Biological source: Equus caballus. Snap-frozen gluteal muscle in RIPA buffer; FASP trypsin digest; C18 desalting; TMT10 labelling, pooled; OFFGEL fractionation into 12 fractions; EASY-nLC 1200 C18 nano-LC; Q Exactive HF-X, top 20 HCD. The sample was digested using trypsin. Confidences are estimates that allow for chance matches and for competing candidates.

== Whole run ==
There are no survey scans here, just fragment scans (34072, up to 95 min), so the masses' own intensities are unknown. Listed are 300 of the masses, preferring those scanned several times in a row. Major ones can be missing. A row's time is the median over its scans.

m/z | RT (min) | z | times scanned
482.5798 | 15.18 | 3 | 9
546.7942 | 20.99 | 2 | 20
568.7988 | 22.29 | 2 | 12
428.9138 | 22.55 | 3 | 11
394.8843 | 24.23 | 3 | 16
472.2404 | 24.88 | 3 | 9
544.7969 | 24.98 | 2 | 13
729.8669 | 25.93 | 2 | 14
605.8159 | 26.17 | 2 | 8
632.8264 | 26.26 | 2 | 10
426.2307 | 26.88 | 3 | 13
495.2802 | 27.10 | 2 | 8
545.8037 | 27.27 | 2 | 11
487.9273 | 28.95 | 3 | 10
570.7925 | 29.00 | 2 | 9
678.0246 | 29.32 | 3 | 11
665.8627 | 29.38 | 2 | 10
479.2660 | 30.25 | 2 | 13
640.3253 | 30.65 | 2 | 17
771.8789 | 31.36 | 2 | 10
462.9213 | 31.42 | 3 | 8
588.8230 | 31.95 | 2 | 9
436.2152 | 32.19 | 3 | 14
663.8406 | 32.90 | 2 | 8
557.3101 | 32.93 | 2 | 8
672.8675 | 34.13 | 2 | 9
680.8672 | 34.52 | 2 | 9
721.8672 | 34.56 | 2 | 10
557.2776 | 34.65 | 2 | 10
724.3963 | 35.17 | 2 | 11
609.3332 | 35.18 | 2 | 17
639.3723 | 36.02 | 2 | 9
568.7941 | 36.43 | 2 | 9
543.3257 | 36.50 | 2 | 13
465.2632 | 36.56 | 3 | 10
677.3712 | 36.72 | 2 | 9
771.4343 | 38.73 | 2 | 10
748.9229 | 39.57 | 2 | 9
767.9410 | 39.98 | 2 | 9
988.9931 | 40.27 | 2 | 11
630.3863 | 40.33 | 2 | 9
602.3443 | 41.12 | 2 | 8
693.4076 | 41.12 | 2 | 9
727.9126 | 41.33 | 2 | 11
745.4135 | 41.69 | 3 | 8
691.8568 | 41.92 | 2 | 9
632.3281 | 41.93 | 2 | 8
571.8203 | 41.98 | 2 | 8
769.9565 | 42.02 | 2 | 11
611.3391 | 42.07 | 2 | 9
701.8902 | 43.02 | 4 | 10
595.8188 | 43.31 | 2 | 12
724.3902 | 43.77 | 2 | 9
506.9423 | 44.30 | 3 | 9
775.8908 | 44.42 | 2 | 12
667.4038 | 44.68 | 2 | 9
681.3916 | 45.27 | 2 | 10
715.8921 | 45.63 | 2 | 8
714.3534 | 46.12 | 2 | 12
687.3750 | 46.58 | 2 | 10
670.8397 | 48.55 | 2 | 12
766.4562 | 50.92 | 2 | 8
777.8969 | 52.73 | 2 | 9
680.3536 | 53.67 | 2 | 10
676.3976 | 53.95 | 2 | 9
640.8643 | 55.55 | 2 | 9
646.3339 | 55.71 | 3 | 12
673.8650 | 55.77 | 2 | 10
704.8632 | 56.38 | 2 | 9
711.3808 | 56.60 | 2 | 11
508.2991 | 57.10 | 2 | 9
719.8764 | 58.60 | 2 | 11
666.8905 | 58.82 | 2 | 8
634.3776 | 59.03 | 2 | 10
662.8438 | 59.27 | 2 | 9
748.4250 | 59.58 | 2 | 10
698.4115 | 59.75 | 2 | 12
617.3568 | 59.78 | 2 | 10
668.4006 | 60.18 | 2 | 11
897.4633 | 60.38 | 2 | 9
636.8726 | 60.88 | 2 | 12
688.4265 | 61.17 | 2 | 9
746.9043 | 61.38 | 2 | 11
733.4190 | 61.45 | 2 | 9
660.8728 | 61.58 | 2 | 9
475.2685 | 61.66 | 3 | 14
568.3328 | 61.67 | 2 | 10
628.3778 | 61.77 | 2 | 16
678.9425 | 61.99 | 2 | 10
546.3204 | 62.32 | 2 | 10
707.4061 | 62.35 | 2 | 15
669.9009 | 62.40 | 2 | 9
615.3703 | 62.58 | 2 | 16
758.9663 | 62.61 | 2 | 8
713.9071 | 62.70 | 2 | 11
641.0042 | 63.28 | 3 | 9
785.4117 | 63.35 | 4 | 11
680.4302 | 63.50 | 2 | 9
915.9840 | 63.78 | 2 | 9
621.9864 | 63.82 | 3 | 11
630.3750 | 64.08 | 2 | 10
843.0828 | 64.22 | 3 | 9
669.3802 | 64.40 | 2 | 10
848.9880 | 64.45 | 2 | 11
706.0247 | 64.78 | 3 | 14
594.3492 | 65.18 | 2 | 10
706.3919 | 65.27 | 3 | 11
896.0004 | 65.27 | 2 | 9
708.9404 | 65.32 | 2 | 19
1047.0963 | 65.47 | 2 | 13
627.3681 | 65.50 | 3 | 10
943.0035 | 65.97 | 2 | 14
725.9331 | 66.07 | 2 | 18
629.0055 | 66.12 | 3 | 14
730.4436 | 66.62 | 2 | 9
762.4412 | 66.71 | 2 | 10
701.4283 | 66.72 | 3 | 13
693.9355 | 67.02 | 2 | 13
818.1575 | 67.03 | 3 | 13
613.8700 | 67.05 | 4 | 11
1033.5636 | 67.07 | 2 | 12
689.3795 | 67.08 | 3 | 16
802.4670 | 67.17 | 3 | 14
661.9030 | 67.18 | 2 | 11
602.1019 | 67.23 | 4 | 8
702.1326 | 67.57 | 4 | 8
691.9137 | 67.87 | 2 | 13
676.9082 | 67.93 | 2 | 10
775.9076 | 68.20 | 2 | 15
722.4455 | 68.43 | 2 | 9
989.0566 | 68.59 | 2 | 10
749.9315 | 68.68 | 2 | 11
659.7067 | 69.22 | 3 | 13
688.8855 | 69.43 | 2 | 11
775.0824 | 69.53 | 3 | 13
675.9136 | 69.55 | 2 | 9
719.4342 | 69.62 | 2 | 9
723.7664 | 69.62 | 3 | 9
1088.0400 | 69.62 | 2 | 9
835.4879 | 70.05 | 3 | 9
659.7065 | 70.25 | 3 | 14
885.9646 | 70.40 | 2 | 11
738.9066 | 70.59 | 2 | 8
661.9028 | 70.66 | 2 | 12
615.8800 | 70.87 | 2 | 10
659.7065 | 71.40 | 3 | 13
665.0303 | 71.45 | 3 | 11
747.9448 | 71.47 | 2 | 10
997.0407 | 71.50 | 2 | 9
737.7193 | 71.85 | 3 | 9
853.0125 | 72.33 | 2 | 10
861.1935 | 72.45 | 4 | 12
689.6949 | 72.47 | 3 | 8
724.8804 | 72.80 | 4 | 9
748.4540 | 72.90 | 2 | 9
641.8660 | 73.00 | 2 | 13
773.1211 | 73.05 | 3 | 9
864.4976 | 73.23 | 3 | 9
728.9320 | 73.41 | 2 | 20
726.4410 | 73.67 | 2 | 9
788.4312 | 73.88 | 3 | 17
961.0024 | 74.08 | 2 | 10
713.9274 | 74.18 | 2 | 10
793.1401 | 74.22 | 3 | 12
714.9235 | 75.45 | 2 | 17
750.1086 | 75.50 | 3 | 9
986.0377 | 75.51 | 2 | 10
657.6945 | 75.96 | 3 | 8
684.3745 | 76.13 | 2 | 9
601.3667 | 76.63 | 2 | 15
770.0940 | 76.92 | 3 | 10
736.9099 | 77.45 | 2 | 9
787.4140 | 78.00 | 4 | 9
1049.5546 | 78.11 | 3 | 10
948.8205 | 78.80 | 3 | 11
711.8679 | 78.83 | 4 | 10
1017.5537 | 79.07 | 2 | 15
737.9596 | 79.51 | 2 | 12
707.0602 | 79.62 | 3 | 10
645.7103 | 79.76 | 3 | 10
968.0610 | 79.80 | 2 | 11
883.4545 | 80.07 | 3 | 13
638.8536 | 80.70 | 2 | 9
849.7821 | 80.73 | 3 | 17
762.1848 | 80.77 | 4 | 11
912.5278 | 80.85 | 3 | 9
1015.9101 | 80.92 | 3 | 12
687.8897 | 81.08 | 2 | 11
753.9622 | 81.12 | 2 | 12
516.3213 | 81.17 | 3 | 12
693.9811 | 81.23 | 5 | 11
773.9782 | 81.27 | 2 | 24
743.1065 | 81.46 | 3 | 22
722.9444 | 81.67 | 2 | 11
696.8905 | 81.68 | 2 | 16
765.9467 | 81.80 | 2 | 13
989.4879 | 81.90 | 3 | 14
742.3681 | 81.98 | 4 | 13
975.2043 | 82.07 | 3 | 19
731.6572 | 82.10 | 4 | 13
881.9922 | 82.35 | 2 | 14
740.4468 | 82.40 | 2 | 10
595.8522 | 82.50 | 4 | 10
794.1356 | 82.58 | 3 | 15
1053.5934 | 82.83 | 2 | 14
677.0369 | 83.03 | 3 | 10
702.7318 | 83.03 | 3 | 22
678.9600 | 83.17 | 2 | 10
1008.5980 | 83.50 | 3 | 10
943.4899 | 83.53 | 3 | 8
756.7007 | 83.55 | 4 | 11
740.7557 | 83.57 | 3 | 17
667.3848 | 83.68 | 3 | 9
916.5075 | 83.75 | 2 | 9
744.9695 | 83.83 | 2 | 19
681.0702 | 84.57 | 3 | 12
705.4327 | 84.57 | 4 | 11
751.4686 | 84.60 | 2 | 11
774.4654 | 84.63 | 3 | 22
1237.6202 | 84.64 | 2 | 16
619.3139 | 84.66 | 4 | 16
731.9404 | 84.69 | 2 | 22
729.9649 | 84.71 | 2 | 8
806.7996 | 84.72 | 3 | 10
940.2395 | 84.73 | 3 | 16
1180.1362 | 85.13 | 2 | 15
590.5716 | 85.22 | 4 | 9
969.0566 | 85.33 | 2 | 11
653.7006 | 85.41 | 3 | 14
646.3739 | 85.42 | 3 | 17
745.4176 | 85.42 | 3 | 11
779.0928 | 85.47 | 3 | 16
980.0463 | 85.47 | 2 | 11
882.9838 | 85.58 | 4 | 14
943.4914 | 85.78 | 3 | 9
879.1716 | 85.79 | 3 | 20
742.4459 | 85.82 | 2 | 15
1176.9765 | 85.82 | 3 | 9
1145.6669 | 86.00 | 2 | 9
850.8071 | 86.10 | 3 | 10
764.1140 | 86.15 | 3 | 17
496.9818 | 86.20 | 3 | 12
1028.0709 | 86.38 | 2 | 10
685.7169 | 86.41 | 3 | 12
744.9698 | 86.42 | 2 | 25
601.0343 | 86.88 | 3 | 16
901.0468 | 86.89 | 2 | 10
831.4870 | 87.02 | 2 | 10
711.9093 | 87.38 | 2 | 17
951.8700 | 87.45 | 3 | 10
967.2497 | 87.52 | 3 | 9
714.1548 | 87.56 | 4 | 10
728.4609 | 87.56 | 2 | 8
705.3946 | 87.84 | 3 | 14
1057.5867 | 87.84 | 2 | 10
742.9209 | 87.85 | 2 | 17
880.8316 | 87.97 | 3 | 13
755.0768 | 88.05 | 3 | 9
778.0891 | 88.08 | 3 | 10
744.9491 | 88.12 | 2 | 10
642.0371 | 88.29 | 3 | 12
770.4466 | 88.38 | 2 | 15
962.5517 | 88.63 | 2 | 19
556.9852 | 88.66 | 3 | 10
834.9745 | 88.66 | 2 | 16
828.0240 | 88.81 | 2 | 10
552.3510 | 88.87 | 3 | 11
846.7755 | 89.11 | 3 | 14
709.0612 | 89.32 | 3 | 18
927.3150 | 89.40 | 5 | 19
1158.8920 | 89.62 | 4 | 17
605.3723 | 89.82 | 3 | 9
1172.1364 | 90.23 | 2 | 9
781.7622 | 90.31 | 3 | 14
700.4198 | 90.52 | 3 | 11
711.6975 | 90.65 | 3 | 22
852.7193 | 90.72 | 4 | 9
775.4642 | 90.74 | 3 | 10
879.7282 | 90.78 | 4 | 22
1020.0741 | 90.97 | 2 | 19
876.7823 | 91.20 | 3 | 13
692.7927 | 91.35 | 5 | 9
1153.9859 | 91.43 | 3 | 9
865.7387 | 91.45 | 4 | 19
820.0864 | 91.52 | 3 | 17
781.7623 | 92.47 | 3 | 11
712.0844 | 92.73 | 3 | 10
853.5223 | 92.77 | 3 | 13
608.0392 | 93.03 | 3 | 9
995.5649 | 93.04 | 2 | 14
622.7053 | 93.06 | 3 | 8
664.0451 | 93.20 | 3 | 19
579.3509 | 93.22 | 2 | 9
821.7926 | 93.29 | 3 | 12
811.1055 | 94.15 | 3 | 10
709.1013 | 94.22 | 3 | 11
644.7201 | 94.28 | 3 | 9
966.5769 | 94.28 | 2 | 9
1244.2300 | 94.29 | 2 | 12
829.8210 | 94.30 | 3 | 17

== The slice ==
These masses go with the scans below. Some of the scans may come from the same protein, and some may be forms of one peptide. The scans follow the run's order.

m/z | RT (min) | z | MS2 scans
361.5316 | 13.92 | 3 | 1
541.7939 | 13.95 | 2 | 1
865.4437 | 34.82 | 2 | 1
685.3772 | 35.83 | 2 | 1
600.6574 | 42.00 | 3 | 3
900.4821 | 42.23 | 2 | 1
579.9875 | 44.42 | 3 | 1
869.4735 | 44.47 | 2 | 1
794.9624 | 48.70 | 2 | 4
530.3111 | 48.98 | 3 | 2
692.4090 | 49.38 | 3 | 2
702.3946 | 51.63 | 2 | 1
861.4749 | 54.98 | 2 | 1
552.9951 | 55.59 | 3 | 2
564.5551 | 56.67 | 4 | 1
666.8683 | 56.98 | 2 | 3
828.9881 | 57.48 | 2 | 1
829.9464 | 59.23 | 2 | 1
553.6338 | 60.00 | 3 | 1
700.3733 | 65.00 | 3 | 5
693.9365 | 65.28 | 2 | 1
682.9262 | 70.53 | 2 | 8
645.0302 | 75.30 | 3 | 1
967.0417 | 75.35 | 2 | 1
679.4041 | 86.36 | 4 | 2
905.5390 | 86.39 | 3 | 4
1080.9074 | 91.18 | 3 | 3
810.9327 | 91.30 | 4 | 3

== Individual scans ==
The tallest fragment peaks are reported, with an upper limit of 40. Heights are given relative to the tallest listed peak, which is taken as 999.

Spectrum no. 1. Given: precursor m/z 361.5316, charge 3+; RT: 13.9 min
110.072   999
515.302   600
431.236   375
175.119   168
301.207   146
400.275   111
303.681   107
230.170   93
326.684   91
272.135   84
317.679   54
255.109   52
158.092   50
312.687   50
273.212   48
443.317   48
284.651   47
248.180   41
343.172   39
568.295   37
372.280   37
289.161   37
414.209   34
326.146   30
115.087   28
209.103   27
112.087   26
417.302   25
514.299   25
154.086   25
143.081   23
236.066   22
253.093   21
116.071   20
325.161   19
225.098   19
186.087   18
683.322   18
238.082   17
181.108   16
Call: [TMT6plex]-AVDHAANR
Chance of being right: 99%
From: Very long-chain specific acyl-CoA dehydrogenase, mitochondrial (ACADVL, F6PJ47)
Labelled peaks: H immonium = 110.07 | R-NH3 immonium = 112.09 | AA-CO internal = 115.09 | AA internal = 143.08 | y1-NH3 = 158.09 | y1 = 175.12 | HA-CO internal = 181.11 | AN internal = 186.09 | HA internal = 209.10 | DH-CO internal = 225.10 | whole tag = 230.17 | DH internal = 253.09 | y2-NH3 = 272.14 | a1 = 273.21 | y5++ = 284.65 | y2 = 289.16 | b1 = 301.21 | b4-H2O++ = 317.68 | b4++ = 326.68 | y3-NH3 = 343.17 | a2 = 372.28 | b2 = 400.28 | y4-NH3 = 414.21 | y4 = 431.24 | b3 = 515.30 | y5 = 568.30 | y6 = 683.32

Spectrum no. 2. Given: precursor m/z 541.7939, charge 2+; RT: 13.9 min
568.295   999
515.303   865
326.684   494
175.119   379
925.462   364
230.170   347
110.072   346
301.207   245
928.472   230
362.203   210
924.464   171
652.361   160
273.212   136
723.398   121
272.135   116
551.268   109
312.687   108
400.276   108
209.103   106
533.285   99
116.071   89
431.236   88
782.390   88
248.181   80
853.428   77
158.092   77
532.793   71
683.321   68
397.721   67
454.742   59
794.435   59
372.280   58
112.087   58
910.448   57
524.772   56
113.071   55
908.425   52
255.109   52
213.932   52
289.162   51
Same neutral mass as scan 1, at another charge and at about the same time. Shared peaks include that scan's b2, b3, b4++, y1, y2, y4, y5 and y6.
Call: [TMT6plex]-AVDHAANR
Chance of being right: 99%
From: Very long-chain specific acyl-CoA dehydrogenase, mitochondrial (ACADVL, F6PJ47)
Labelled peaks: H immonium = 110.07 | R-NH3 immonium = 112.09 | y1-NH3 = 158.09 | y1 = 175.12 | HA internal = 209.10 | whole tag = 230.17 | y2-NH3 = 272.14 | a1 = 273.21 | y2 = 289.16 | b1 = 301.21 | b4++ = 326.68 | b5++ = 362.20 | a2 = 372.28 | b6++ = 397.72 | b2 = 400.28 | y4 = 431.24 | b7++ = 454.74 | b3 = 515.30 | precursor-H2O++ = 532.79 | precursor-NH3++ = 533.29 | y5-NH3 = 551.27 | y5 = 568.30 | b4 = 652.36 | y6 = 683.32 | b5 = 723.40 | y7 = 782.39 | b6 = 794.44

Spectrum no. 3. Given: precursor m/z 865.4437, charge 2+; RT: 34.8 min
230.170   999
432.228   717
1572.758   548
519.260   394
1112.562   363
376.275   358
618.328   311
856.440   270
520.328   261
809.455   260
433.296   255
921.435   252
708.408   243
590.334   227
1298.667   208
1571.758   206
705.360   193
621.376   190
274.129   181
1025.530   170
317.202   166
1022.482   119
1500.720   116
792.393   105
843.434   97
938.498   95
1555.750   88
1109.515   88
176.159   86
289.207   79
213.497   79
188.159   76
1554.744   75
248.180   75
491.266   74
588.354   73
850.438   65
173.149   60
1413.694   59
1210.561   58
Call: [TMT6plex]-SDSVSSETSTSGK[TMT6plex]
Chance of being right: 99%
From: Very long-chain specific acyl-CoA dehydrogenase, mitochondrial (ACADVL, F6PJ47)
Labelled peaks: whole tag = 230.17 | a1 = 289.21 | b1 = 317.20 | y1 = 376.28 | b2 = 432.23 | y2 = 433.30 | a3 = 491.27 | b3 = 519.26 | y3 = 520.33 | a4 = 590.33 | b4 = 618.33 | y4 = 621.38 | b5 = 705.36 | y5 = 708.41 | b6 = 792.39 | y6 = 809.46 | precursor-H2O++ = 856.44 | b7 = 921.44 | y7 = 938.50 | b8 = 1022.48 | y8 = 1025.53 | b9 = 1109.52 | y9 = 1112.56 | b10 = 1210.56 | y11 = 1298.67 | y12 = 1413.69

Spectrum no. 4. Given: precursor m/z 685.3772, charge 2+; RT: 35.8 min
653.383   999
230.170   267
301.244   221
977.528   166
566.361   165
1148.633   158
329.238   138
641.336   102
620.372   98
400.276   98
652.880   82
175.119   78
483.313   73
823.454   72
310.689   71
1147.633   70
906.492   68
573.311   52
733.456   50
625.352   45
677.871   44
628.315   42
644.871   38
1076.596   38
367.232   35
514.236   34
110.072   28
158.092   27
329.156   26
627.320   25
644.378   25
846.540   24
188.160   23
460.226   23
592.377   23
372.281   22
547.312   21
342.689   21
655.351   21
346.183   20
Call: [TMT6plex]-VAM[Oxidation]HILNNGR
Chance of being right: 99%
From: Very long-chain specific acyl-CoA dehydrogenase, mitochondrial (ACADVL, F6PJ47)
Labelled peaks: H immonium = 110.07 | y1-NH3 = 158.09 | y1 = 175.12 | whole tag = 230.17 | a1 = 301.24 | y3-NH3 = 329.16 | b1 = 329.24 | y3 = 346.18 | a2 = 372.28 | b2 = 400.28 | y4 = 460.23 | b3-CH4SO = 483.31 | b3 = 547.31 | y5 = 573.31 | b4-CH4SO = 620.37 | precursor-CH4SO++ = 653.38 | b5-CH4SO = 733.46 | y7 = 823.45 | b6-CH4SO = 846.54 | y8-CH4SO = 906.49 | y9-CH4SO = 977.53

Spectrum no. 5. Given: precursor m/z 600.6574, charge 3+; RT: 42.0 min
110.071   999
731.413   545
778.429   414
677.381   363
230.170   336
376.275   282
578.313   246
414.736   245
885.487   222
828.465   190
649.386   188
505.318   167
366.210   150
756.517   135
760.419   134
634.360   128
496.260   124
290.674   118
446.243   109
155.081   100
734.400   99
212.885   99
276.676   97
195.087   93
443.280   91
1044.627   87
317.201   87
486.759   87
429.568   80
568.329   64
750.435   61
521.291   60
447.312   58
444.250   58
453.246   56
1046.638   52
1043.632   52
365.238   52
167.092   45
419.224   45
Call: [TMT6plex]-SFGGVTHGPPEEK[TMT6plex]
Chance of being right: 99%
From: Very long-chain specific acyl-CoA dehydrogenase, mitochondrial (ACADVL, F6PJ47)
Labelled peaks: H immonium = 110.07 | GP internal = 155.08 | HG-CO internal = 167.09 | HG internal = 195.09 | whole tag = 230.17 | b1 = 317.20 | y4++ = 366.21 | y1 = 376.28 | y5++ = 414.74 | b8++ = 486.76 | y2 = 505.32 | b3 = 521.29 | b4 = 578.31 | y3 = 634.36 | a5 = 649.39 | b5 = 677.38 | y4 = 731.41 | a6 = 750.44 | b6-H2O = 760.42 | b6 = 778.43 | y5 = 828.47 | y6 = 885.49

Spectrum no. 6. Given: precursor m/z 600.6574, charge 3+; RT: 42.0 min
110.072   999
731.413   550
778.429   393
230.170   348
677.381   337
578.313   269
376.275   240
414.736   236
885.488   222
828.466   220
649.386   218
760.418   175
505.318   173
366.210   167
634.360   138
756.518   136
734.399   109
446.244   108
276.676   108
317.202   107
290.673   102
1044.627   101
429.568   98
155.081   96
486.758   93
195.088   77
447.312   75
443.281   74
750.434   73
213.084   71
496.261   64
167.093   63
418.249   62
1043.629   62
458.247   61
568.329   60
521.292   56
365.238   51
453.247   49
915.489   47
The same precursor as scan 5 and at about the same time. Recurring here: scan 5's y1, y2, y3, y4, y4++, y5, y5++ and y6.
Call: [TMT6plex]-SFGGVTHGPPEEK[TMT6plex]
Chance of being right: 99%
From: Very long-chain specific acyl-CoA dehydrogenase, mitochondrial (ACADVL, F6PJ47)
Labelled peaks: H immonium = 110.07 | GP internal = 155.08 | HG-CO internal = 167.09 | HG internal = 195.09 | whole tag = 230.17 | b1 = 317.20 | y4++ = 366.21 | y1 = 376.28 | y5++ = 414.74 | b7++ = 458.25 | b8++ = 486.76 | y2 = 505.32 | b3 = 521.29 | b4 = 578.31 | y3 = 634.36 | a5 = 649.39 | b5 = 677.38 | y4 = 731.41 | a6 = 750.43 | b6-H2O = 760.42 | b6 = 778.43 | y5 = 828.47 | y6 = 885.49 | b7 = 915.49

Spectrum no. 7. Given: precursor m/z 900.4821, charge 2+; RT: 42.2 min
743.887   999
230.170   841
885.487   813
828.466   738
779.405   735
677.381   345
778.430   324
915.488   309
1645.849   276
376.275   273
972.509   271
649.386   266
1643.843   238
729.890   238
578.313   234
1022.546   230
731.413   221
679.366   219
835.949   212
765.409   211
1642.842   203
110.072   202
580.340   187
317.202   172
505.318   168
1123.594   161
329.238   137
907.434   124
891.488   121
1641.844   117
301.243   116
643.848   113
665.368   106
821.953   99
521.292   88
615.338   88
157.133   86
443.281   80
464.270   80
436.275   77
Same neutral mass as scan 5, in a different charge state and at about the same time. The peaks in common include that scan's b4, b5, b6, y1, y2, y4, y5 and y6.
Call: [TMT6plex]-SFGGVTHGPPEEK[TMT6plex]
Chance of being right: 99%
From: Very long-chain specific acyl-CoA dehydrogenase, mitochondrial (ACADVL, F6PJ47)
Labelled peaks: H immonium = 110.07 | whole tag = 230.17 | b1 = 317.20 | y1 = 376.28 | a2 = 436.28 | b2 = 464.27 | y2 = 505.32 | b3 = 521.29 | b4 = 578.31 | a5 = 649.39 | b5 = 677.38 | y4 = 731.41 | b6 = 778.43 | y5 = 828.47 | y6 = 885.49 | precursor-H2O++ = 891.49 | b7 = 915.49 | b8 = 972.51 | y7 = 1022.55 | y8 = 1123.59

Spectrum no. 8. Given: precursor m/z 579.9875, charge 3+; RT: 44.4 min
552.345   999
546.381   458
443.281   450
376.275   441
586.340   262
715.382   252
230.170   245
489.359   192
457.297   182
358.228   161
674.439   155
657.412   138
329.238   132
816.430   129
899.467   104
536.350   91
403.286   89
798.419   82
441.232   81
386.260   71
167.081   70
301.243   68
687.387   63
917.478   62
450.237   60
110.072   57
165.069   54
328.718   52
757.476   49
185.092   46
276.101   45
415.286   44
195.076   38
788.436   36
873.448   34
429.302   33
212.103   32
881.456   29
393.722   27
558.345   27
Call: [TMT6plex]-QVEETTM[Oxidation]QGLK[TMT6plex]
Chance of being right: 99%
From: Very long-chain specific acyl-CoA dehydrogenase, mitochondrial (ACADVL, F6PJ47)
Labelled peaks: whole tag = 230.17 | M[Oxidation]Q internal = 276.10 | b1 = 358.23 | y1 = 376.28 | a2 = 429.30 | b2 = 457.30 | y2 = 489.36 | y3 = 546.38 | a3 = 558.35 | b3 = 586.34 | y4-NH3 = 657.41 | y4 = 674.44 | a4 = 687.39 | b4 = 715.38 | y5-CH4SO = 757.48 | a5 = 788.44 | b5-H2O = 798.42 | b5 = 816.43 | b6-H2O = 899.47 | b6 = 917.48

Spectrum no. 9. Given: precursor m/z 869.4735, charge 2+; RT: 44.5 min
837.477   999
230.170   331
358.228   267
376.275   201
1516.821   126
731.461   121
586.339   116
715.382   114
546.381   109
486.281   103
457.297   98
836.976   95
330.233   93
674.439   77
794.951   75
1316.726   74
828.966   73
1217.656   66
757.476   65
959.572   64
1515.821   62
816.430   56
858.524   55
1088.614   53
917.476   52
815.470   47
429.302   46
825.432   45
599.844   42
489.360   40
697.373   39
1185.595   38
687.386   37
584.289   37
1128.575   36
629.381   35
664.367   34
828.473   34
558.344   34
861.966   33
The same neutral mass as scan 8, at another charge and at about the same time. Shared peaks include scan 8's b3, b4, b5, b6, y1, y2, y3 and y4.
Call: [TMT6plex]-QVEETTM[Oxidation]QGLK[TMT6plex]
Chance of being right: 99%
From: Very long-chain specific acyl-CoA dehydrogenase, mitochondrial (ACADVL, F6PJ47)
Labelled peaks: whole tag = 230.17 | a1 = 330.23 | b1 = 358.23 | y1 = 376.28 | a2 = 429.30 | b2 = 457.30 | y2 = 489.36 | y3 = 546.38 | a3 = 558.34 | b3 = 586.34 | y4 = 674.44 | a4 = 687.39 | b4-H2O = 697.37 | b4 = 715.38 | y5-CH4SO = 757.48 | b5 = 816.43 | precursor-CH4SO++ = 837.48 | y6-CH4SO = 858.52 | b6 = 917.48 | y7-CH4SO = 959.57 | y8-CH4SO = 1088.61 | b8-CH4SO = 1128.58 | b9-CH4SO = 1185.60 | y9-CH4SO = 1217.66 | y10-CH4SO = 1316.73

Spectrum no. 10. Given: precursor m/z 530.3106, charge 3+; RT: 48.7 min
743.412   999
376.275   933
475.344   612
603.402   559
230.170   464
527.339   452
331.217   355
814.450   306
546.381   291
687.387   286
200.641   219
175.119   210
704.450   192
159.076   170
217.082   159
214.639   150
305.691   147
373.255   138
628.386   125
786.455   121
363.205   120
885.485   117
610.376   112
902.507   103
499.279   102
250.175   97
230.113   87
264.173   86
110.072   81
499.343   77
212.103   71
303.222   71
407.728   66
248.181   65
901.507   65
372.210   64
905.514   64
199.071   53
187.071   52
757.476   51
Call: [TMT6plex]-TPVTDAATGAVK[TMT6plex]
Chance of being right: 99%
From: Very long-chain specific acyl-CoA dehydrogenase, mitochondrial (ACADVL, F6PJ47)
Labelled peaks: TG internal = 159.08 | DA internal = 187.07 | TD-H2O internal = 199.07 | ATG-H2O internal = 212.10 | TD internal = 217.08 | ATG internal = 230.11 | whole tag = 230.17 | a1 = 303.22 | b1 = 331.22 | y1 = 376.28 | y2 = 475.34 | a3 = 499.34 | b3 = 527.34 | y3 = 546.38 | y4 = 603.40 | b4-H2O = 610.38 | b4 = 628.39 | y5 = 704.45 | b5 = 743.41 | y6-H2O = 757.48 | a6 = 786.46 | b6 = 814.45 | b7 = 885.49

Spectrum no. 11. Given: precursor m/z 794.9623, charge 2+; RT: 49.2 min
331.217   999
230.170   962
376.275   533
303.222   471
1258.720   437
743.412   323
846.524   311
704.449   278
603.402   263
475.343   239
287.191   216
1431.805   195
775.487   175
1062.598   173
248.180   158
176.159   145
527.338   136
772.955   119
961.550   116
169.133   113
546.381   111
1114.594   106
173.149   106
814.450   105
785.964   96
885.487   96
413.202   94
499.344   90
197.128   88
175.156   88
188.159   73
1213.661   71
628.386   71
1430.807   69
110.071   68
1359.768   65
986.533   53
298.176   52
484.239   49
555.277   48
Same neutral mass as scan 10, at another charge and at about the same time. Shared peaks include that scan's b5, b6, b7, y1, y2, y3, y4 and y5.
Call: [TMT6plex]-TPVTDAATGAVK[TMT6plex]
Chance of being right: 99%
From: Very long-chain specific acyl-CoA dehydrogenase, mitochondrial (ACADVL, F6PJ47)
Labelled peaks: PV-CO internal = 169.13 | PV internal = 197.13 | whole tag = 230.17 | PVT internal = 298.18 | a1 = 303.22 | b1 = 331.22 | y1 = 376.28 | PVTD internal = 413.20 | y2 = 475.34 | PVTDA internal = 484.24 | a3 = 499.34 | b3 = 527.34 | y3 = 546.38 | PVTDAA internal = 555.28 | y4 = 603.40 | b4 = 628.39 | y5 = 704.45 | b5 = 743.41 | y6 = 775.49 | precursor-H2O++ = 785.96 | b6 = 814.45 | y7 = 846.52 | b7 = 885.49 | y8 = 961.55 | b8 = 986.53 | y9 = 1062.60 | b10 = 1114.59 | b11 = 1213.66 | y11 = 1258.72

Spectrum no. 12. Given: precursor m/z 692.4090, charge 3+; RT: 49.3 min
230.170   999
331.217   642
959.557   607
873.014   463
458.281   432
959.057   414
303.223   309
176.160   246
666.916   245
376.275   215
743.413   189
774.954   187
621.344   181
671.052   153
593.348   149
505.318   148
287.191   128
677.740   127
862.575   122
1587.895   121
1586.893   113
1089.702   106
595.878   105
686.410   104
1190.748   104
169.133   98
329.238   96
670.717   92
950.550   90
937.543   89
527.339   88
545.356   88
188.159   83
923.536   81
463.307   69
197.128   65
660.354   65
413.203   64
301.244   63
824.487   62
Compared with scan 11, the neutral mass is about 486.30 Da heavier. Shared peaks include scan 11's b1, b3, b5 and y1. Moved by the same mass: scan 11's y4 to 1089.70 (y6 here), y5 to 1190.75 (y7 here).
Call: [TMT6plex]-TPVTDAATGAVK[TMT6plex]EK[TMT6plex]
Chance of being right: 99%
From: Very long-chain specific acyl-CoA dehydrogenase, mitochondrial (ACADVL, F6PJ47)
Labelled peaks: PV-CO internal = 169.13 | PV internal = 197.13 | whole tag = 230.17 | a1 = 303.22 | b1 = 331.22 | y1 = 376.28 | PVTD internal = 413.20 | y2 = 505.32 | b3 = 527.34 | y6++ = 545.36 | y7++ = 595.88 | y9++ = 666.92 | precursor-H2O+++ = 686.41 | b5 = 743.41 | y11++ = 774.95 | y12++ = 824.49 | y3 = 862.58 | y13++ = 873.01 | y6 = 1089.70 | y7 = 1190.75

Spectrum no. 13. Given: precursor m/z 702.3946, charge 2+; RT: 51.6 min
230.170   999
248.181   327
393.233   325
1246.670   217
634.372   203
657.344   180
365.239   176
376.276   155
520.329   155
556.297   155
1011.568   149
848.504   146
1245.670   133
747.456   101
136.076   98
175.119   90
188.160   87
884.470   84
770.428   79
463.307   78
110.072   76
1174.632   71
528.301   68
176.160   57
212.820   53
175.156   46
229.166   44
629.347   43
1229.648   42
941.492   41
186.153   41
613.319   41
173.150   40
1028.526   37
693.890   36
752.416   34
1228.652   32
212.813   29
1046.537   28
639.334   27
Call: [TMT6plex]-YYTLNGSK[TMT6plex]
Chance of being right: 99%
From: Very long-chain specific acyl-CoA dehydrogenase, mitochondrial (ACADVL, F6PJ47)
Labelled peaks: Y immonium = 136.08 | whole tag = 230.17 | a1 = 365.24 | y1 = 376.28 | b1 = 393.23 | y2 = 463.31 | y3 = 520.33 | a2 = 528.30 | b2 = 556.30 | a3 = 629.35 | y4 = 634.37 | b3-H2O = 639.33 | b3 = 657.34 | precursor-NH3++ = 693.89 | y5 = 747.46 | b4-H2O = 752.42 | b4 = 770.43 | y6 = 848.50 | b5 = 884.47 | b6 = 941.49 | y7 = 1011.57 | b7 = 1028.53

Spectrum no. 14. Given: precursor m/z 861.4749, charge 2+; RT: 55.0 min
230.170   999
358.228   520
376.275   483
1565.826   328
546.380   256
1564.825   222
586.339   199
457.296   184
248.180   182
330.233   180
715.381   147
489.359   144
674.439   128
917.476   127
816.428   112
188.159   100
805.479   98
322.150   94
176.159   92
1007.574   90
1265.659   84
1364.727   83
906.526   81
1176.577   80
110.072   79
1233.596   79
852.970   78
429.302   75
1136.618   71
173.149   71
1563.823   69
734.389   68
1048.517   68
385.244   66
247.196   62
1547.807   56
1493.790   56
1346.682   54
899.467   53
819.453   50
Compared with scan 9, this peptide measures about 16.00 Da lighter. Shared peaks include that scan's b3, b4, b5, b6, y1, y2, y3 and y4.
Call: [TMT6plex]-QVEETTMQGLK[TMT6plex]
Chance of being right: 99%
From: Very long-chain specific acyl-CoA dehydrogenase, mitochondrial (ACADVL, F6PJ47)
Labelled peaks: whole tag = 230.17 | a1 = 330.23 | b1 = 358.23 | y1 = 376.28 | a2 = 429.30 | b2 = 457.30 | y2 = 489.36 | y3 = 546.38 | b3 = 586.34 | y4 = 674.44 | b4 = 715.38 | y5 = 805.48 | b5 = 816.43 | precursor-NH3++ = 852.97 | b6-H2O = 899.47 | y6 = 906.53 | b6 = 917.48 | y7 = 1007.57 | b7 = 1048.52 | y8 = 1136.62 | b8 = 1176.58 | b9 = 1233.60 | y9 = 1265.66 | b10 = 1346.68 | y10 = 1364.73

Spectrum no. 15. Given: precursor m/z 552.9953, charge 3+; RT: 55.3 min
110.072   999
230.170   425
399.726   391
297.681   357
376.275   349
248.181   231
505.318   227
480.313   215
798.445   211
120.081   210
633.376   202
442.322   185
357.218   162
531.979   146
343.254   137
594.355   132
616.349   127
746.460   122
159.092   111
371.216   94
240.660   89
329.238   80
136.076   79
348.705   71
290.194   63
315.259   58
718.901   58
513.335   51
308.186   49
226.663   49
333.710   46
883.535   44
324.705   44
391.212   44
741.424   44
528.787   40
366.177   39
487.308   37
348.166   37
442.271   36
Call: [TMT6plex]-IHNFGIIQEK[TMT6plex]
Chance of being right: 99%
From: Very long-chain specific acyl-CoA dehydrogenase, mitochondrial (ACADVL, F6PJ47)
Labelled peaks: H immonium = 110.07 | F immonium = 120.08 | whole tag = 230.17 | b2++ = 240.66 | b3++ = 297.68 | y3-H2O++ = 308.19 | a1 = 315.26 | b1 = 343.25 | b4++ = 371.22 | y1 = 376.28 | b5-NH3++ = 391.21 | b5++ = 399.73 | b2 = 480.31 | y2-H2O = 487.31 | y2 = 505.32 | b3 = 594.36 | y3-NH3 = 616.35 | y3 = 633.38 | b4 = 741.42 | y4 = 746.46 | b5 = 798.45

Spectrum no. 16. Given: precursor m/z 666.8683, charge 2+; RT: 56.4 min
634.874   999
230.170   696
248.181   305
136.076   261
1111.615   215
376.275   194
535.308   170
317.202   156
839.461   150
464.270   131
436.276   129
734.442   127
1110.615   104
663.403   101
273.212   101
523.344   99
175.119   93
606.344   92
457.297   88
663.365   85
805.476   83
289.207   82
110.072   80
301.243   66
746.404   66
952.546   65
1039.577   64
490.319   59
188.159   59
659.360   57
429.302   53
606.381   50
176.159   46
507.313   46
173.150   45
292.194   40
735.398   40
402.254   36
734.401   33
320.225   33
Call: [TMT6plex]-SFAAGM[Oxidation]FK[TMT6plex]
Chance of being right: 99%
From: Very long-chain specific acyl-CoA dehydrogenase, mitochondrial (ACADVL, F6PJ47)
Labelled peaks: whole tag = 230.17 | a1 = 289.21 | b1 = 317.20 | y1 = 376.28 | a2 = 436.28 | b2 = 464.27 | a3 = 507.31 | y2 = 523.34 | b3 = 535.31 | b4 = 606.34 | y3-CH4SO = 606.38 | precursor-CH4SO++ = 634.87 | b5 = 663.37 | y4-CH4SO = 663.40 | y5-CH4SO = 734.44 | b6-CH4SO = 746.40 | y6-CH4SO = 805.48 | y7-CH4SO = 952.55

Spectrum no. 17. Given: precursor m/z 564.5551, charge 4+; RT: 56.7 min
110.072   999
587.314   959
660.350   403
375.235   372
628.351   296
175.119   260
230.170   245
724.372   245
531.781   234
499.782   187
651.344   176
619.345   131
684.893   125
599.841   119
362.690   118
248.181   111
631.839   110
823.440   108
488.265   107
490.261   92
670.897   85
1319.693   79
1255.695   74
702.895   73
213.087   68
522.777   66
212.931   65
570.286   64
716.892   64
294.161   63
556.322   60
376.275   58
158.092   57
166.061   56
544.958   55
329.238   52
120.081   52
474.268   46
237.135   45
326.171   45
Call: [TMT6plex]-RAGM[Oxidation]GSGLSLSGIVHPDLSR
Chance of being right: 99%
From: Very long-chain specific acyl-CoA dehydrogenase, mitochondrial (ACADVL, F6PJ47)
Labelled peaks: H immonium = 110.07 | y1-NH3 = 158.09 | y1 = 175.12 | PD internal = 213.09 | whole tag = 230.17 | VH internal = 237.14 | y5++ = 294.16 | PDL internal = 326.17 | y6++ = 362.69 | y3 = 375.24 | b8++ = 488.27 | y4 = 490.26 | b9-H2O++ = 522.78 | b9++ = 531.78 | y5-NH3 = 570.29 | y5 = 587.31 | b11++ = 631.84 | b12-H2O++ = 651.34 | b12++ = 660.35 | b13++ = 716.89 | y6 = 724.37 | y7 = 823.44 | b12-CH4SO = 1255.70 | b12 = 1319.69

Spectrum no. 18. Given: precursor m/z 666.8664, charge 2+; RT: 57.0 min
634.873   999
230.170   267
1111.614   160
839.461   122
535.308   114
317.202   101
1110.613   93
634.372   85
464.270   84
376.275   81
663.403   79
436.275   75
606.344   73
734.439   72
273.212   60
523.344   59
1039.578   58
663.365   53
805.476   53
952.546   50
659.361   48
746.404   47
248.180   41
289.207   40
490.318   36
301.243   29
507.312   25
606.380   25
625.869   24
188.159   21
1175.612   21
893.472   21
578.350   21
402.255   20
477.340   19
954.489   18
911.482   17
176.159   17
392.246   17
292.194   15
Same precursor as scan 16. Shared peaks include that scan's b1, b2, b3, b4, b5, y1 and y2.
Call: [TMT6plex]-SFAAGM[Oxidation]FK[TMT6plex]
Chance of being right: 99%
From: Very long-chain specific acyl-CoA dehydrogenase, mitochondrial (ACADVL, F6PJ47)
Labelled peaks: whole tag = 230.17 | a1 = 289.21 | b1 = 317.20 | y1 = 376.28 | a2 = 436.28 | b2 = 464.27 | a3 = 507.31 | y2 = 523.34 | b3 = 535.31 | a4 = 578.35 | b4 = 606.34 | y3-CH4SO = 606.38 | precursor-CH4SO++ = 634.87 | b5 = 663.37 | y4-CH4SO = 663.40 | y5-CH4SO = 734.44 | b6-CH4SO = 746.40 | y6-CH4SO = 805.48 | b7-CH4SO = 893.47 | y7-CH4SO = 952.55

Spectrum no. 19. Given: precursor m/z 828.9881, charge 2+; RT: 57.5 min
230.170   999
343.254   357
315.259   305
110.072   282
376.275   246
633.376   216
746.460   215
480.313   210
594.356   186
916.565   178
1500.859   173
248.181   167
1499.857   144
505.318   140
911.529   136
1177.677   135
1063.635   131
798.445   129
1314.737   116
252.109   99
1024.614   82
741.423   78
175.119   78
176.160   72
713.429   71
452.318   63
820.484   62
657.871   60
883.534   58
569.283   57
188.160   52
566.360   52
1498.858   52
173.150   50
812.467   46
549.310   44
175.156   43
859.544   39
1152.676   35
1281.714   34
Same neutral mass as scan 15, in a different charge state, but 2 min later. Recurring here: that scan's b2, b3, b4, b5, y1, y2, y3 and y4.
Call: [TMT6plex]-IHNFGIIQEK[TMT6plex]
Chance of being right: 99%
From: Very long-chain specific acyl-CoA dehydrogenase, mitochondrial (ACADVL, F6PJ47)
Labelled peaks: H immonium = 110.07 | whole tag = 230.17 | HN internal = 252.11 | a1 = 315.26 | b1 = 343.25 | y1 = 376.28 | a2 = 452.32 | b2 = 480.31 | y2 = 505.32 | a3 = 566.36 | b3 = 594.36 | y3 = 633.38 | y9++ = 657.87 | a4 = 713.43 | b4 = 741.42 | y4 = 746.46 | b5 = 798.45 | precursor-NH3++ = 820.48 | y5 = 859.54 | a6 = 883.53 | b6 = 911.53 | y6 = 916.57 | b7 = 1024.61 | y7 = 1063.64 | b8 = 1152.68 | y8 = 1177.68 | b9 = 1281.71 | y9 = 1314.74

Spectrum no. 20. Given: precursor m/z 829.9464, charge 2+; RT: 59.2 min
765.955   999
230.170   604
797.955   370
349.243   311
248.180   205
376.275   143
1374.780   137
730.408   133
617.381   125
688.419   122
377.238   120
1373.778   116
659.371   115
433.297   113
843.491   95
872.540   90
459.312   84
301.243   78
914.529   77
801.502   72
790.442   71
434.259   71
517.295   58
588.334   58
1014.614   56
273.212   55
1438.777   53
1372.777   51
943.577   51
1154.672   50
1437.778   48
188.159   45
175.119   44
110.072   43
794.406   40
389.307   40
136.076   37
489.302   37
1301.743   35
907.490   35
Call: [TMT6plex]-FGM[Oxidation]AAALAGTM[Oxidation]K[TMT6plex]
Chance of being right: 90%
From: Very long-chain specific acyl-CoA dehydrogenase, mitochondrial (ACADVL, F6PJ47)
Labelled peaks: whole tag = 230.17 | a1 = 349.24 | y1 = 376.28 | b1 = 377.24 | b2 = 434.26 | y2-CH4SO = 459.31 | b3-CH4SO = 517.30 | b4-CH4SO = 588.33 | y4-CH4SO = 617.38 | b5-CH4SO = 659.37 | y5-CH4SO = 688.42 | b6-CH4SO = 730.41 | b6 = 794.41 | precursor-CH4SO++ = 797.96 | y6-CH4SO = 801.50 | b7-CH4SO = 843.49 | y7-CH4SO = 872.54 | b7 = 907.49 | b8-CH4SO = 914.53 | y8-CH4SO = 943.58 | y9-CH4SO = 1014.61

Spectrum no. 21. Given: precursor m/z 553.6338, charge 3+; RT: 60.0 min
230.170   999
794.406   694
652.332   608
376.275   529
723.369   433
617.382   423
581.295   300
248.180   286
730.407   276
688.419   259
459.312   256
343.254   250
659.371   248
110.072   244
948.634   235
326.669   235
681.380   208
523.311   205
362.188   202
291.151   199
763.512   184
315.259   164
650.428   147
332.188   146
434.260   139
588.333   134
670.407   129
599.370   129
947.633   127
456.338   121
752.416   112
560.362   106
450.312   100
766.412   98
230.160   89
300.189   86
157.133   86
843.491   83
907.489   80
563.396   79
The same neutral mass as scan 20, at another charge. Shared peaks include that scan's b2, b6, b7 and y1.
Call: [TMT6plex]-FGM[Oxidation]AAALAGTM[Oxidation]K[TMT6plex]
Chance of being right: 99%
From: Very long-chain specific acyl-CoA dehydrogenase, mitochondrial (ACADVL, F6PJ47)
Labelled peaks: whole tag = 230.17 | y4-H2O++ = 332.19 | y1 = 376.28 | b2 = 434.26 | y2-CH4SO = 459.31 | y2 = 523.31 | y3-CH4SO = 560.36 | b3 = 581.30 | b4-CH4SO = 588.33 | y4-CH4SO = 617.38 | b4 = 652.33 | b5-CH4SO = 659.37 | y4 = 681.38 | y5-CH4SO = 688.42 | b5 = 723.37 | b6-CH4SO = 730.41 | y5 = 752.42 | a6 = 766.41 | b6 = 794.41 | b7-CH4SO = 843.49 | b7 = 907.49

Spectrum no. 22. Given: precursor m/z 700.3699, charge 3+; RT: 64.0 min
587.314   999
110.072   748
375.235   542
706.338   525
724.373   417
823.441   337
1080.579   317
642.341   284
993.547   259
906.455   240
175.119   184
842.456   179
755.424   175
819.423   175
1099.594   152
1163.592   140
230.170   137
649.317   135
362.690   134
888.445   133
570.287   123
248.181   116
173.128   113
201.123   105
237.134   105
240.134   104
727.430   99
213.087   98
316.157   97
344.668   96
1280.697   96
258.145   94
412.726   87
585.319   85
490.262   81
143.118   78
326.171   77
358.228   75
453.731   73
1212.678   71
Compared with scan 17, this peptide measures about 156.10 Da lighter. The peaks in common include that scan's y1, y3, y4, y5, y6, y6++ and y7. Shifted by that mass: scan 17's b12 to 1163.59 (b11 here).
Call: [TMT6plex]-AGM[Oxidation]GSGLSLSGIVHPDLSR
Chance of being right: 99%
From: Very long-chain specific acyl-CoA dehydrogenase, mitochondrial (ACADVL, F6PJ47)
Labelled peaks: H immonium = 110.07 | LS-CO internal = 173.13 | y1 = 175.12 | LS internal = 201.12 | PD internal = 213.09 | whole tag = 230.17 | VH internal = 237.13 | SGL-H2O internal = 240.13 | SGL internal = 258.15 | PDL internal = 326.17 | b2 = 358.23 | y6++ = 362.69 | y3 = 375.24 | y4 = 490.26 | y5-NH3 = 570.29 | b5-CH4SO = 585.32 | y5 = 587.31 | b6-CH4SO = 642.34 | b5 = 649.32 | b6 = 706.34 | y6 = 724.37 | b7-CH4SO = 755.42 | b7 = 819.42 | y7 = 823.44 | b8-CH4SO = 842.46 | b8-H2O = 888.45 | b8 = 906.46 | y9 = 993.55 | y10 = 1080.58 | b11-CH4SO = 1099.59 | b11 = 1163.59 | b12-CH4SO = 1212.68 | y12 = 1280.70

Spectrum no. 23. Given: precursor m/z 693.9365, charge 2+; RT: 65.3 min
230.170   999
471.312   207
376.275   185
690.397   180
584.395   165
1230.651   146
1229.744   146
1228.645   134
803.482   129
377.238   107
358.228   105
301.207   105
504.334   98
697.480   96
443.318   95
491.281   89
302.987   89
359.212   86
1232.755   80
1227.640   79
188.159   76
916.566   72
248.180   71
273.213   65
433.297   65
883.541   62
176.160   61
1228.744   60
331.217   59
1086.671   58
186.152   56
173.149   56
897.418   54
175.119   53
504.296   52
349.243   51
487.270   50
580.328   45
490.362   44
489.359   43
Call: [TMT6plex]-AGLLLGEAGK[TMT6plex]
Chance of being right: 99%
From: Very long-chain specific acyl-CoA dehydrogenase, mitochondrial (ACADVL, F6PJ47)
Labelled peaks: whole tag = 230.17 | a1 = 273.21 | b1 = 301.21 | b2 = 358.23 | y1 = 376.28 | y2 = 433.30 | a3 = 443.32 | b3 = 471.31 | y3 = 504.33 | b4 = 584.40 | y5 = 690.40 | b5 = 697.48 | y6 = 803.48 | b7 = 883.54 | y7 = 916.57 | y9 = 1086.67

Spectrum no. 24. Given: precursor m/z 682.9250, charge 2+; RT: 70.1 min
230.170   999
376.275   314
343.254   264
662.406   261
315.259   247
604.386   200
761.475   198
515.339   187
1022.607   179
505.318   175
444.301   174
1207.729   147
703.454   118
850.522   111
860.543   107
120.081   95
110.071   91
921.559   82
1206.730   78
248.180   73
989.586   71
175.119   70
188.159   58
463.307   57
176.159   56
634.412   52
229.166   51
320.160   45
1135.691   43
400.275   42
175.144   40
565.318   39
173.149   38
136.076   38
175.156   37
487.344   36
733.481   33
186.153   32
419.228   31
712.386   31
Call: [TMT6plex]-ITAFVVEK[TMT6plex]
Chance of being right: 99%
From: Very long-chain specific acyl-CoA dehydrogenase, mitochondrial (ACADVL, F6PJ47)
Labelled peaks: F immonium = 120.08 | whole tag = 230.17 | a1 = 315.26 | TAF internal = 320.16 | b1 = 343.25 | y1 = 376.28 | TAFV internal = 419.23 | b2 = 444.30 | a3 = 487.34 | y2 = 505.32 | b3 = 515.34 | y3 = 604.39 | a4 = 634.41 | b4 = 662.41 | y4 = 703.45 | a5 = 733.48 | b5 = 761.48 | y5 = 850.52 | b6 = 860.54 | y6 = 921.56 | b7 = 989.59 | y7 = 1022.61

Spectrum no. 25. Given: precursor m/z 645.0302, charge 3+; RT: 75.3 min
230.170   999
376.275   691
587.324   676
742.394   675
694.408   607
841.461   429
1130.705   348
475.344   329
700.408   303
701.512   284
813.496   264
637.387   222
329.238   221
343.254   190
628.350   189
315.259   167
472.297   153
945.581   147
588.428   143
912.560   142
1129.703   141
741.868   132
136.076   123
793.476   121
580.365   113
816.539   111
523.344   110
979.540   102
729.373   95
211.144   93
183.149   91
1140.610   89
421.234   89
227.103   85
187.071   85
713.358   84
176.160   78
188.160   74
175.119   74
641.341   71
Call: [TMT6plex]-VPSDNVLGEVGGGFK[TMT6plex]
Chance of being right: 99%
From: Very long-chain specific acyl-CoA dehydrogenase, mitochondrial (ACADVL, F6PJ47)
Labelled peaks: whole tag = 230.17 | b1 = 329.24 | y1 = 376.28 | y2 = 523.34 | y3 = 580.37 | b4 = 628.35 | y4 = 637.39 | y5 = 694.41 | b5 = 742.39 | y6 = 793.48 | b6 = 841.46 | y8 = 979.54 | b9 = 1140.61
Probable co-eluting peptide: [TMT6plex]-LEDLIVK[TMT6plex], 2+, precursor 644.42. Ions: b2 = 472.30 | y2 = 475.34 | b3 = 587.32 | y3 = 588.43 | b4 = 700.41 | y4 = 701.51 | b5 = 813.50 | y5 = 816.54 | b6 = 912.56 | y6 = 945.58

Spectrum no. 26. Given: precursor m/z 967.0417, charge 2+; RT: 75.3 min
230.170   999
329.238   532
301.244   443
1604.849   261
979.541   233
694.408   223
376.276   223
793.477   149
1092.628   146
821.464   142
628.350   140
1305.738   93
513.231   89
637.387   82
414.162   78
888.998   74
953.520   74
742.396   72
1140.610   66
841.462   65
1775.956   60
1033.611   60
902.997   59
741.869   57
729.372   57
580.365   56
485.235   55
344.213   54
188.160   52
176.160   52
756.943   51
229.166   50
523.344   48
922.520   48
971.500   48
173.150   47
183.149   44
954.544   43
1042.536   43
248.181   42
Same neutral mass as scan 25, in a different charge state and at about the same time. Shared peaks include scan 25's b9, y1, y2, y3, y4, y5, y6 and y8.
Call: [TMT6plex]-VPSDNVLGEVGGGFK[TMT6plex]
Chance of being right: 99%
From: Very long-chain specific acyl-CoA dehydrogenase, mitochondrial (ACADVL, F6PJ47)
Labelled peaks: whole tag = 230.17 | a1 = 301.24 | b1 = 329.24 | y1 = 376.28 | PSDN internal = 414.16 | PSDNV internal = 513.23 | y2 = 523.34 | y3 = 580.37 | b4 = 628.35 | y4 = 637.39 | y5 = 694.41 | b5 = 742.40 | y6 = 793.48 | b6 = 841.46 | y7 = 922.52 | b7 = 954.54 | y8 = 979.54 | y9 = 1092.63 | b9 = 1140.61 | y11 = 1305.74 | y14 = 1604.85

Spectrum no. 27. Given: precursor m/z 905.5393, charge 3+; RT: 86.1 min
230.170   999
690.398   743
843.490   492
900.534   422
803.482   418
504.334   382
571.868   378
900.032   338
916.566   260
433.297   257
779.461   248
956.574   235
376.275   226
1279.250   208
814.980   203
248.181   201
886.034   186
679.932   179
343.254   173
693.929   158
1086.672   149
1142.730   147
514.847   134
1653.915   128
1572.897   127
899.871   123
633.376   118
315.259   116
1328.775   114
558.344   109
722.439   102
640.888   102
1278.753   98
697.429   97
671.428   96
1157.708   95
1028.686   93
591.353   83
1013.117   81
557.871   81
Relative to scan 23, this peptide measures about 1327.74 Da heavier. Recurring here: scan 23's y1, y2, y3, y5, y6, y7 and y9.
Call: [TMT6plex]-LGSALK[TMT6plex]NPFGNAGLLLGEAGK[TMT6plex]
Chance of being right: 99%
From: Very long-chain specific acyl-CoA dehydrogenase, mitochondrial (ACADVL, F6PJ47)
Labelled peaks: whole tag = 230.17 | a1 = 315.26 | b1 = 343.25 | y1 = 376.28 | y2 = 433.30 | y3 = 504.33 | b6++ = 514.85 | b4 = 558.34 | b7++ = 571.87 | y4 = 633.38 | b5 = 671.43 | y5 = 690.40 | b9++ = 693.93 | b10++ = 722.44 | b11++ = 779.46 | y6 = 803.48 | b12++ = 814.98 | b13++ = 843.49 | precursor-NH3+++ = 899.87 | b14++ = 900.03 | b14++ 13C = 900.53 | y7 = 916.57 | b15++ = 956.57 | b16++ = 1013.12 | b6 = 1028.69 | y9 = 1086.67 | b7 = 1142.73 | y10 = 1157.71 | y12 = 1328.78 | y14 = 1572.90

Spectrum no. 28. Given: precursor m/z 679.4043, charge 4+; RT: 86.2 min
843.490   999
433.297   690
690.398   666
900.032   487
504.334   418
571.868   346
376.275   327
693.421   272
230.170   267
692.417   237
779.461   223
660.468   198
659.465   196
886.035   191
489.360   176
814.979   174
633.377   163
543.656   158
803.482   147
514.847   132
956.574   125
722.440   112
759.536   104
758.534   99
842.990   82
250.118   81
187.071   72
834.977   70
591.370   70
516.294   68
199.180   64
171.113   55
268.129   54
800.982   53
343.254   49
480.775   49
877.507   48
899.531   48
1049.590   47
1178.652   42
Same neutral mass as scan 27, at another charge and at about the same time. Shared peaks include scan 27's b14++, b15++, y1, y2, y3, y4, y5 and y6.
Call: [TMT6plex]-LGSALK[TMT6plex]NPFGNAGLLLGEAGK[TMT6plex]
Chance of being right: 99%
From: Very long-chain specific acyl-CoA dehydrogenase, mitochondrial (ACADVL, F6PJ47)
Labelled peaks: GL internal = 171.11 | GE internal = 187.07 | whole tag = 230.17 | b1 = 343.25 | y1 = 376.28 | y2 = 433.30 | y3 = 504.33 | b6++ = 514.85 | b7++ = 571.87 | y4 = 633.38 | y5 = 690.40 | b10++ = 722.44 | b11++ = 779.46 | y6 = 803.48 | b12++ = 814.98 | b13-NH3++ = 834.98 | b13++ = 843.49 | y7-NH3 = 899.53 | b14++ = 900.03 | b15++ = 956.57
Probable co-eluting peptide: [TMT6plex]-FTITPSTAQVVGILK[TMT6plex], 3+, precursor 678.41. Ions: y2 = 489.36 | b3 = 591.37 | y4 = 659.47 | b4 = 692.42 | y5 = 758.53

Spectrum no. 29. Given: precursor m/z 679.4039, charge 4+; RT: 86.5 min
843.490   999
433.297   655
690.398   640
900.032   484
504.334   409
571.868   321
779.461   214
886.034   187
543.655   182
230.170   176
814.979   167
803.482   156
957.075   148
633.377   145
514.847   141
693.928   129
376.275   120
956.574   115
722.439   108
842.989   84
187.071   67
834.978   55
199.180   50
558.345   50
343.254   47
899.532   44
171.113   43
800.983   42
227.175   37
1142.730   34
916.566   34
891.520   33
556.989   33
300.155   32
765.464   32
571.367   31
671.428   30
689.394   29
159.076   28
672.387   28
Same precursor as scan 28 and at about the same time. The peaks in common include scan 28's b14++, b15++, y1, y2, y3, y4, y5 and y6.
Call: [TMT6plex]-LGSALK[TMT6plex]NPFGNAGLLLGEAGK[TMT6plex]
Chance of being right: 99%
From: Very long-chain specific acyl-CoA dehydrogenase, mitochondrial (ACADVL, F6PJ47)
Labelled peaks: SA internal = 159.08 | GL internal = 171.11 | GE internal = 187.07 | LL-CO internal = 199.18 | LL internal = 227.18 | whole tag = 230.17 | LGE internal = 300.16 | b1 = 343.25 | y1 = 376.28 | y2 = 433.30 | y3 = 504.33 | b6++ = 514.85 | b4 = 558.35 | b7++ = 571.87 | y4 = 633.38 | b5 = 671.43 | y5-H2O = 672.39 | y5 = 690.40 | b9++ = 693.93 | b10++ = 722.44 | b11++ = 779.46 | y6 = 803.48 | b12++ = 814.98 | b13-NH3++ = 834.98 | b13++ = 843.49 | b14-NH3++ = 891.52 | y7-NH3 = 899.53 | b14++ = 900.03 | y7 = 916.57 | b15++ = 956.57 | b15++ 13C = 957.08 | b7 = 1142.73

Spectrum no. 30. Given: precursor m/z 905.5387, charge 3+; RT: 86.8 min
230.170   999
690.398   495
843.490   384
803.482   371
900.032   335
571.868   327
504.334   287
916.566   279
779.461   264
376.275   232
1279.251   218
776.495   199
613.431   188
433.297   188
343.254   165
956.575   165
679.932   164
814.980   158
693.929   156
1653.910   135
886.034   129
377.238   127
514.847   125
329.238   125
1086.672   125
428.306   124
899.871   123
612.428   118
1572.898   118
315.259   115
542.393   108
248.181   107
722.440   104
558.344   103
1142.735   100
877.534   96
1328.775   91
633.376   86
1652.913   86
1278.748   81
The same precursor as scan 27. Shared peaks include scan 27's y3, y4, y5, y6, y7, y9, y12 and y14.
Call: [TMT6plex]-LGSALK[TMT6plex]NPFGNAGLLLGEAGK[TMT6plex]
Chance of being right: 99%
From: Very long-chain specific acyl-CoA dehydrogenase, mitochondrial (ACADVL, F6PJ47)
Labelled peaks: whole tag = 230.17 | a1 = 315.26 | b1 = 343.25 | y1 = 376.28 | y2 = 433.30 | y3 = 504.33 | b6++ = 514.85 | b4 = 558.34 | b7++ = 571.87 | y4 = 633.38 | y5 = 690.40 | b9++ = 693.93 | b10++ = 722.44 | b11++ = 779.46 | y6 = 803.48 | b12++ = 814.98 | b13++ = 843.49 | precursor-NH3+++ = 899.87 | b14++ = 900.03 | y7 = 916.57 | b15++ = 956.58 | y9 = 1086.67 | b7 = 1142.74 | y12 = 1328.78 | y14 = 1572.90

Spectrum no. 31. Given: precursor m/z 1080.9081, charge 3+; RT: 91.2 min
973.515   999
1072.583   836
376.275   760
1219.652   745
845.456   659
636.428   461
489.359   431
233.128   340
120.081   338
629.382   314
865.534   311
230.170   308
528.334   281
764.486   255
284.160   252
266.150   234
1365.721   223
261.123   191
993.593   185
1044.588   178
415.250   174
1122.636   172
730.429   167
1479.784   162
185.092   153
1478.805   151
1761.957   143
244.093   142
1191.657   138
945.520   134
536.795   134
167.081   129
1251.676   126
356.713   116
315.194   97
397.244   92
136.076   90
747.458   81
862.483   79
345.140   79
Call: [TMT6plex]-GQLTTDQVFPYPSVLNEEQTQFLK[TMT6plex]
Chance of being right: 99%
From: Very long-chain specific acyl-CoA dehydrogenase, mitochondrial (ACADVL, F6PJ47)
Labelled peaks: F immonium = 120.08 | Y immonium = 136.08 | PS-H2O internal = 167.08 | PS internal = 185.09 | whole tag = 230.17 | PY-CO internal = 233.13 | DQ internal = 244.09 | PY internal = 261.12 | PSV-H2O internal = 266.15 | PSV internal = 284.16 | TDQ internal = 345.14 | y1 = 376.28 | b2-H2O = 397.24 | b2 = 415.25 | y2 = 489.36 | b3 = 528.33 | b4 = 629.38 | y3 = 636.43 | b5 = 730.43 | y4-NH3 = 747.46 | y4 = 764.49 | b6 = 845.46 | y5 = 865.53 | a7 = 945.52 | b7 = 973.52 | y6 = 993.59 | a8 = 1044.59 | b8 = 1072.58 | y7 = 1122.64 | a9 = 1191.66 | b9 = 1219.65 | y8 = 1251.68 | y9 = 1365.72 | y10 = 1478.81 | y13 = 1761.96

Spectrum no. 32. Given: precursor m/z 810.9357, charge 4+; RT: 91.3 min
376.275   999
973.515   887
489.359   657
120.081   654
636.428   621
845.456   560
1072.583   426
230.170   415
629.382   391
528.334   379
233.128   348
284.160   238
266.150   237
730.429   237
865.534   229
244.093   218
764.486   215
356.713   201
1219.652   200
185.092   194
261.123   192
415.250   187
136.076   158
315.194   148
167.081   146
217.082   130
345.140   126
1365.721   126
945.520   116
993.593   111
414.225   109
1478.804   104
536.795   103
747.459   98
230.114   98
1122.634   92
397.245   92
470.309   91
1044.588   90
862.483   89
Same neutral mass as scan 31, in a different charge state and at about the same time. The peaks in common include scan 31's y2, y3, y4, y5, y6, y7, y9 and y10.
Call: [TMT6plex]-GQLTTDQVFPYPSVLNEEQTQFLK[TMT6plex]
Chance of being right: 99%
From: Very long-chain specific acyl-CoA dehydrogenase, mitochondrial (ACADVL, F6PJ47)
Labelled peaks: F immonium = 120.08 | Y immonium = 136.08 | PS-H2O internal = 167.08 | PS internal = 185.09 | TD internal = 217.08 | QT internal = 230.11 | whole tag = 230.17 | PY-CO internal = 233.13 | DQ internal = 244.09 | PY internal = 261.12 | PSV-H2O internal = 266.15 | PSV internal = 284.16 | TDQ internal = 345.14 | y1 = 376.28 | PSVL internal = 397.25 | b2 = 415.25 | y2 = 489.36 | b3 = 528.33 | b4 = 629.38 | y3 = 636.43 | b5 = 730.43 | y4-NH3 = 747.46 | y4 = 764.49 | b6 = 845.46 | y5 = 865.53 | a7 = 945.52 | b7 = 973.52 | y6 = 993.59 | a8 = 1044.59 | b8 = 1072.58 | y7 = 1122.63 | b9 = 1219.65 | y9 = 1365.72 | y10 = 1478.80

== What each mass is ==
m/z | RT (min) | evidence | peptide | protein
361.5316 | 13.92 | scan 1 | [TMT6plex]-AVDHAANR | ACADVL
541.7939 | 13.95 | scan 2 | [TMT6plex]-AVDHAANR | ACADVL
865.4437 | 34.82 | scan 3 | [TMT6plex]-SDSVSSETSTSGK[TMT6plex] | ACADVL
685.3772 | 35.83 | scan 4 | [TMT6plex]-VAM[Oxidation]HILNNGR | ACADVL
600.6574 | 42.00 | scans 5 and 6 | [TMT6plex]-SFGGVTHGPPEEK[TMT6plex] | ACADVL
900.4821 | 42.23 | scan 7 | [TMT6plex]-SFGGVTHGPPEEK[TMT6plex] | ACADVL
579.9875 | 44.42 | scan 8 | [TMT6plex]-QVEETTM[Oxidation]QGLK[TMT6plex] | ACADVL
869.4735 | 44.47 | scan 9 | [TMT6plex]-QVEETTM[Oxidation]QGLK[TMT6plex] | ACADVL
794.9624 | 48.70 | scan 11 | [TMT6plex]-TPVTDAATGAVK[TMT6plex] | ACADVL
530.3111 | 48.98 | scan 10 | [TMT6plex]-TPVTDAATGAVK[TMT6plex] | ACADVL
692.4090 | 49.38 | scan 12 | [TMT6plex]-TPVTDAATGAVK[TMT6plex]EK[TMT6plex] | ACADVL
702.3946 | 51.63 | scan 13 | [TMT6plex]-YYTLNGSK[TMT6plex] | ACADVL
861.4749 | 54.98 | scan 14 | [TMT6plex]-QVEETTMQGLK[TMT6plex] | ACADVL
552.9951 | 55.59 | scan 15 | [TMT6plex]-IHNFGIIQEK[TMT6plex] | ACADVL
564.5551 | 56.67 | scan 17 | [TMT6plex]-RAGM[Oxidation]GSGLSLSGIVHPDLSR | ACADVL
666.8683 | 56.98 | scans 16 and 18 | [TMT6plex]-SFAAGM[Oxidation]FK[TMT6plex] | ACADVL
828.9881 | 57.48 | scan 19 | [TMT6plex]-IHNFGIIQEK[TMT6plex] | ACADVL
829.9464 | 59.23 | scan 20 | [TMT6plex]-FGM[Oxidation]AAALAGTM[Oxidation]K[TMT6plex] | ACADVL
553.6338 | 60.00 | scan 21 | [TMT6plex]-FGM[Oxidation]AAALAGTM[Oxidation]K[TMT6plex] | ACADVL
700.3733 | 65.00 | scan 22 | [TMT6plex]-AGM[Oxidation]GSGLSLSGIVHPDLSR | ACADVL
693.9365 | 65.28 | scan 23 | [TMT6plex]-AGLLLGEAGK[TMT6plex] | ACADVL
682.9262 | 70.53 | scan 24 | [TMT6plex]-ITAFVVEK[TMT6plex] | ACADVL
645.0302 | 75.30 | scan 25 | [TMT6plex]-VPSDNVLGEVGGGFK[TMT6plex] | ACADVL
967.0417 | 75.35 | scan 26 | [TMT6plex]-VPSDNVLGEVGGGFK[TMT6plex] | ACADVL
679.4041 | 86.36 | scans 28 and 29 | [TMT6plex]-LGSALK[TMT6plex]NPFGNAGLLLGEAGK[TMT6plex] | ACADVL
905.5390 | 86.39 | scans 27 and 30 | [TMT6plex]-LGSALK[TMT6plex]NPFGNAGLLLGEAGK[TMT6plex] | ACADVL
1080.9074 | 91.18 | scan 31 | [TMT6plex]-GQLTTDQVFPYPSVLNEEQTQFLK[TMT6plex] | ACADVL
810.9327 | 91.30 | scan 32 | [TMT6plex]-GQLTTDQVFPYPSVLNEEQTQFLK[TMT6plex] | ACADVL

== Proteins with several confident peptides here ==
- Scans 1, 2, 3, 4, 5, 6, 7, 8, 9, 10, 11, 12, 13, 14, 15, 16, 17, 18, 19, 20, 21, 22, 23, 24, 25, 26, 27, 28, 29, 30, 31 and 32: 18 peptides of Very long-chain specific acyl-CoA dehydrogenase, mitochondrial (ACADVL, F6PJ47). These scans cover residues 52-64, 72-103, 127-137, 240-247, 265-299, 317-353, 359-366, 373-382, 487-507 and 512-531 of its 655 residues.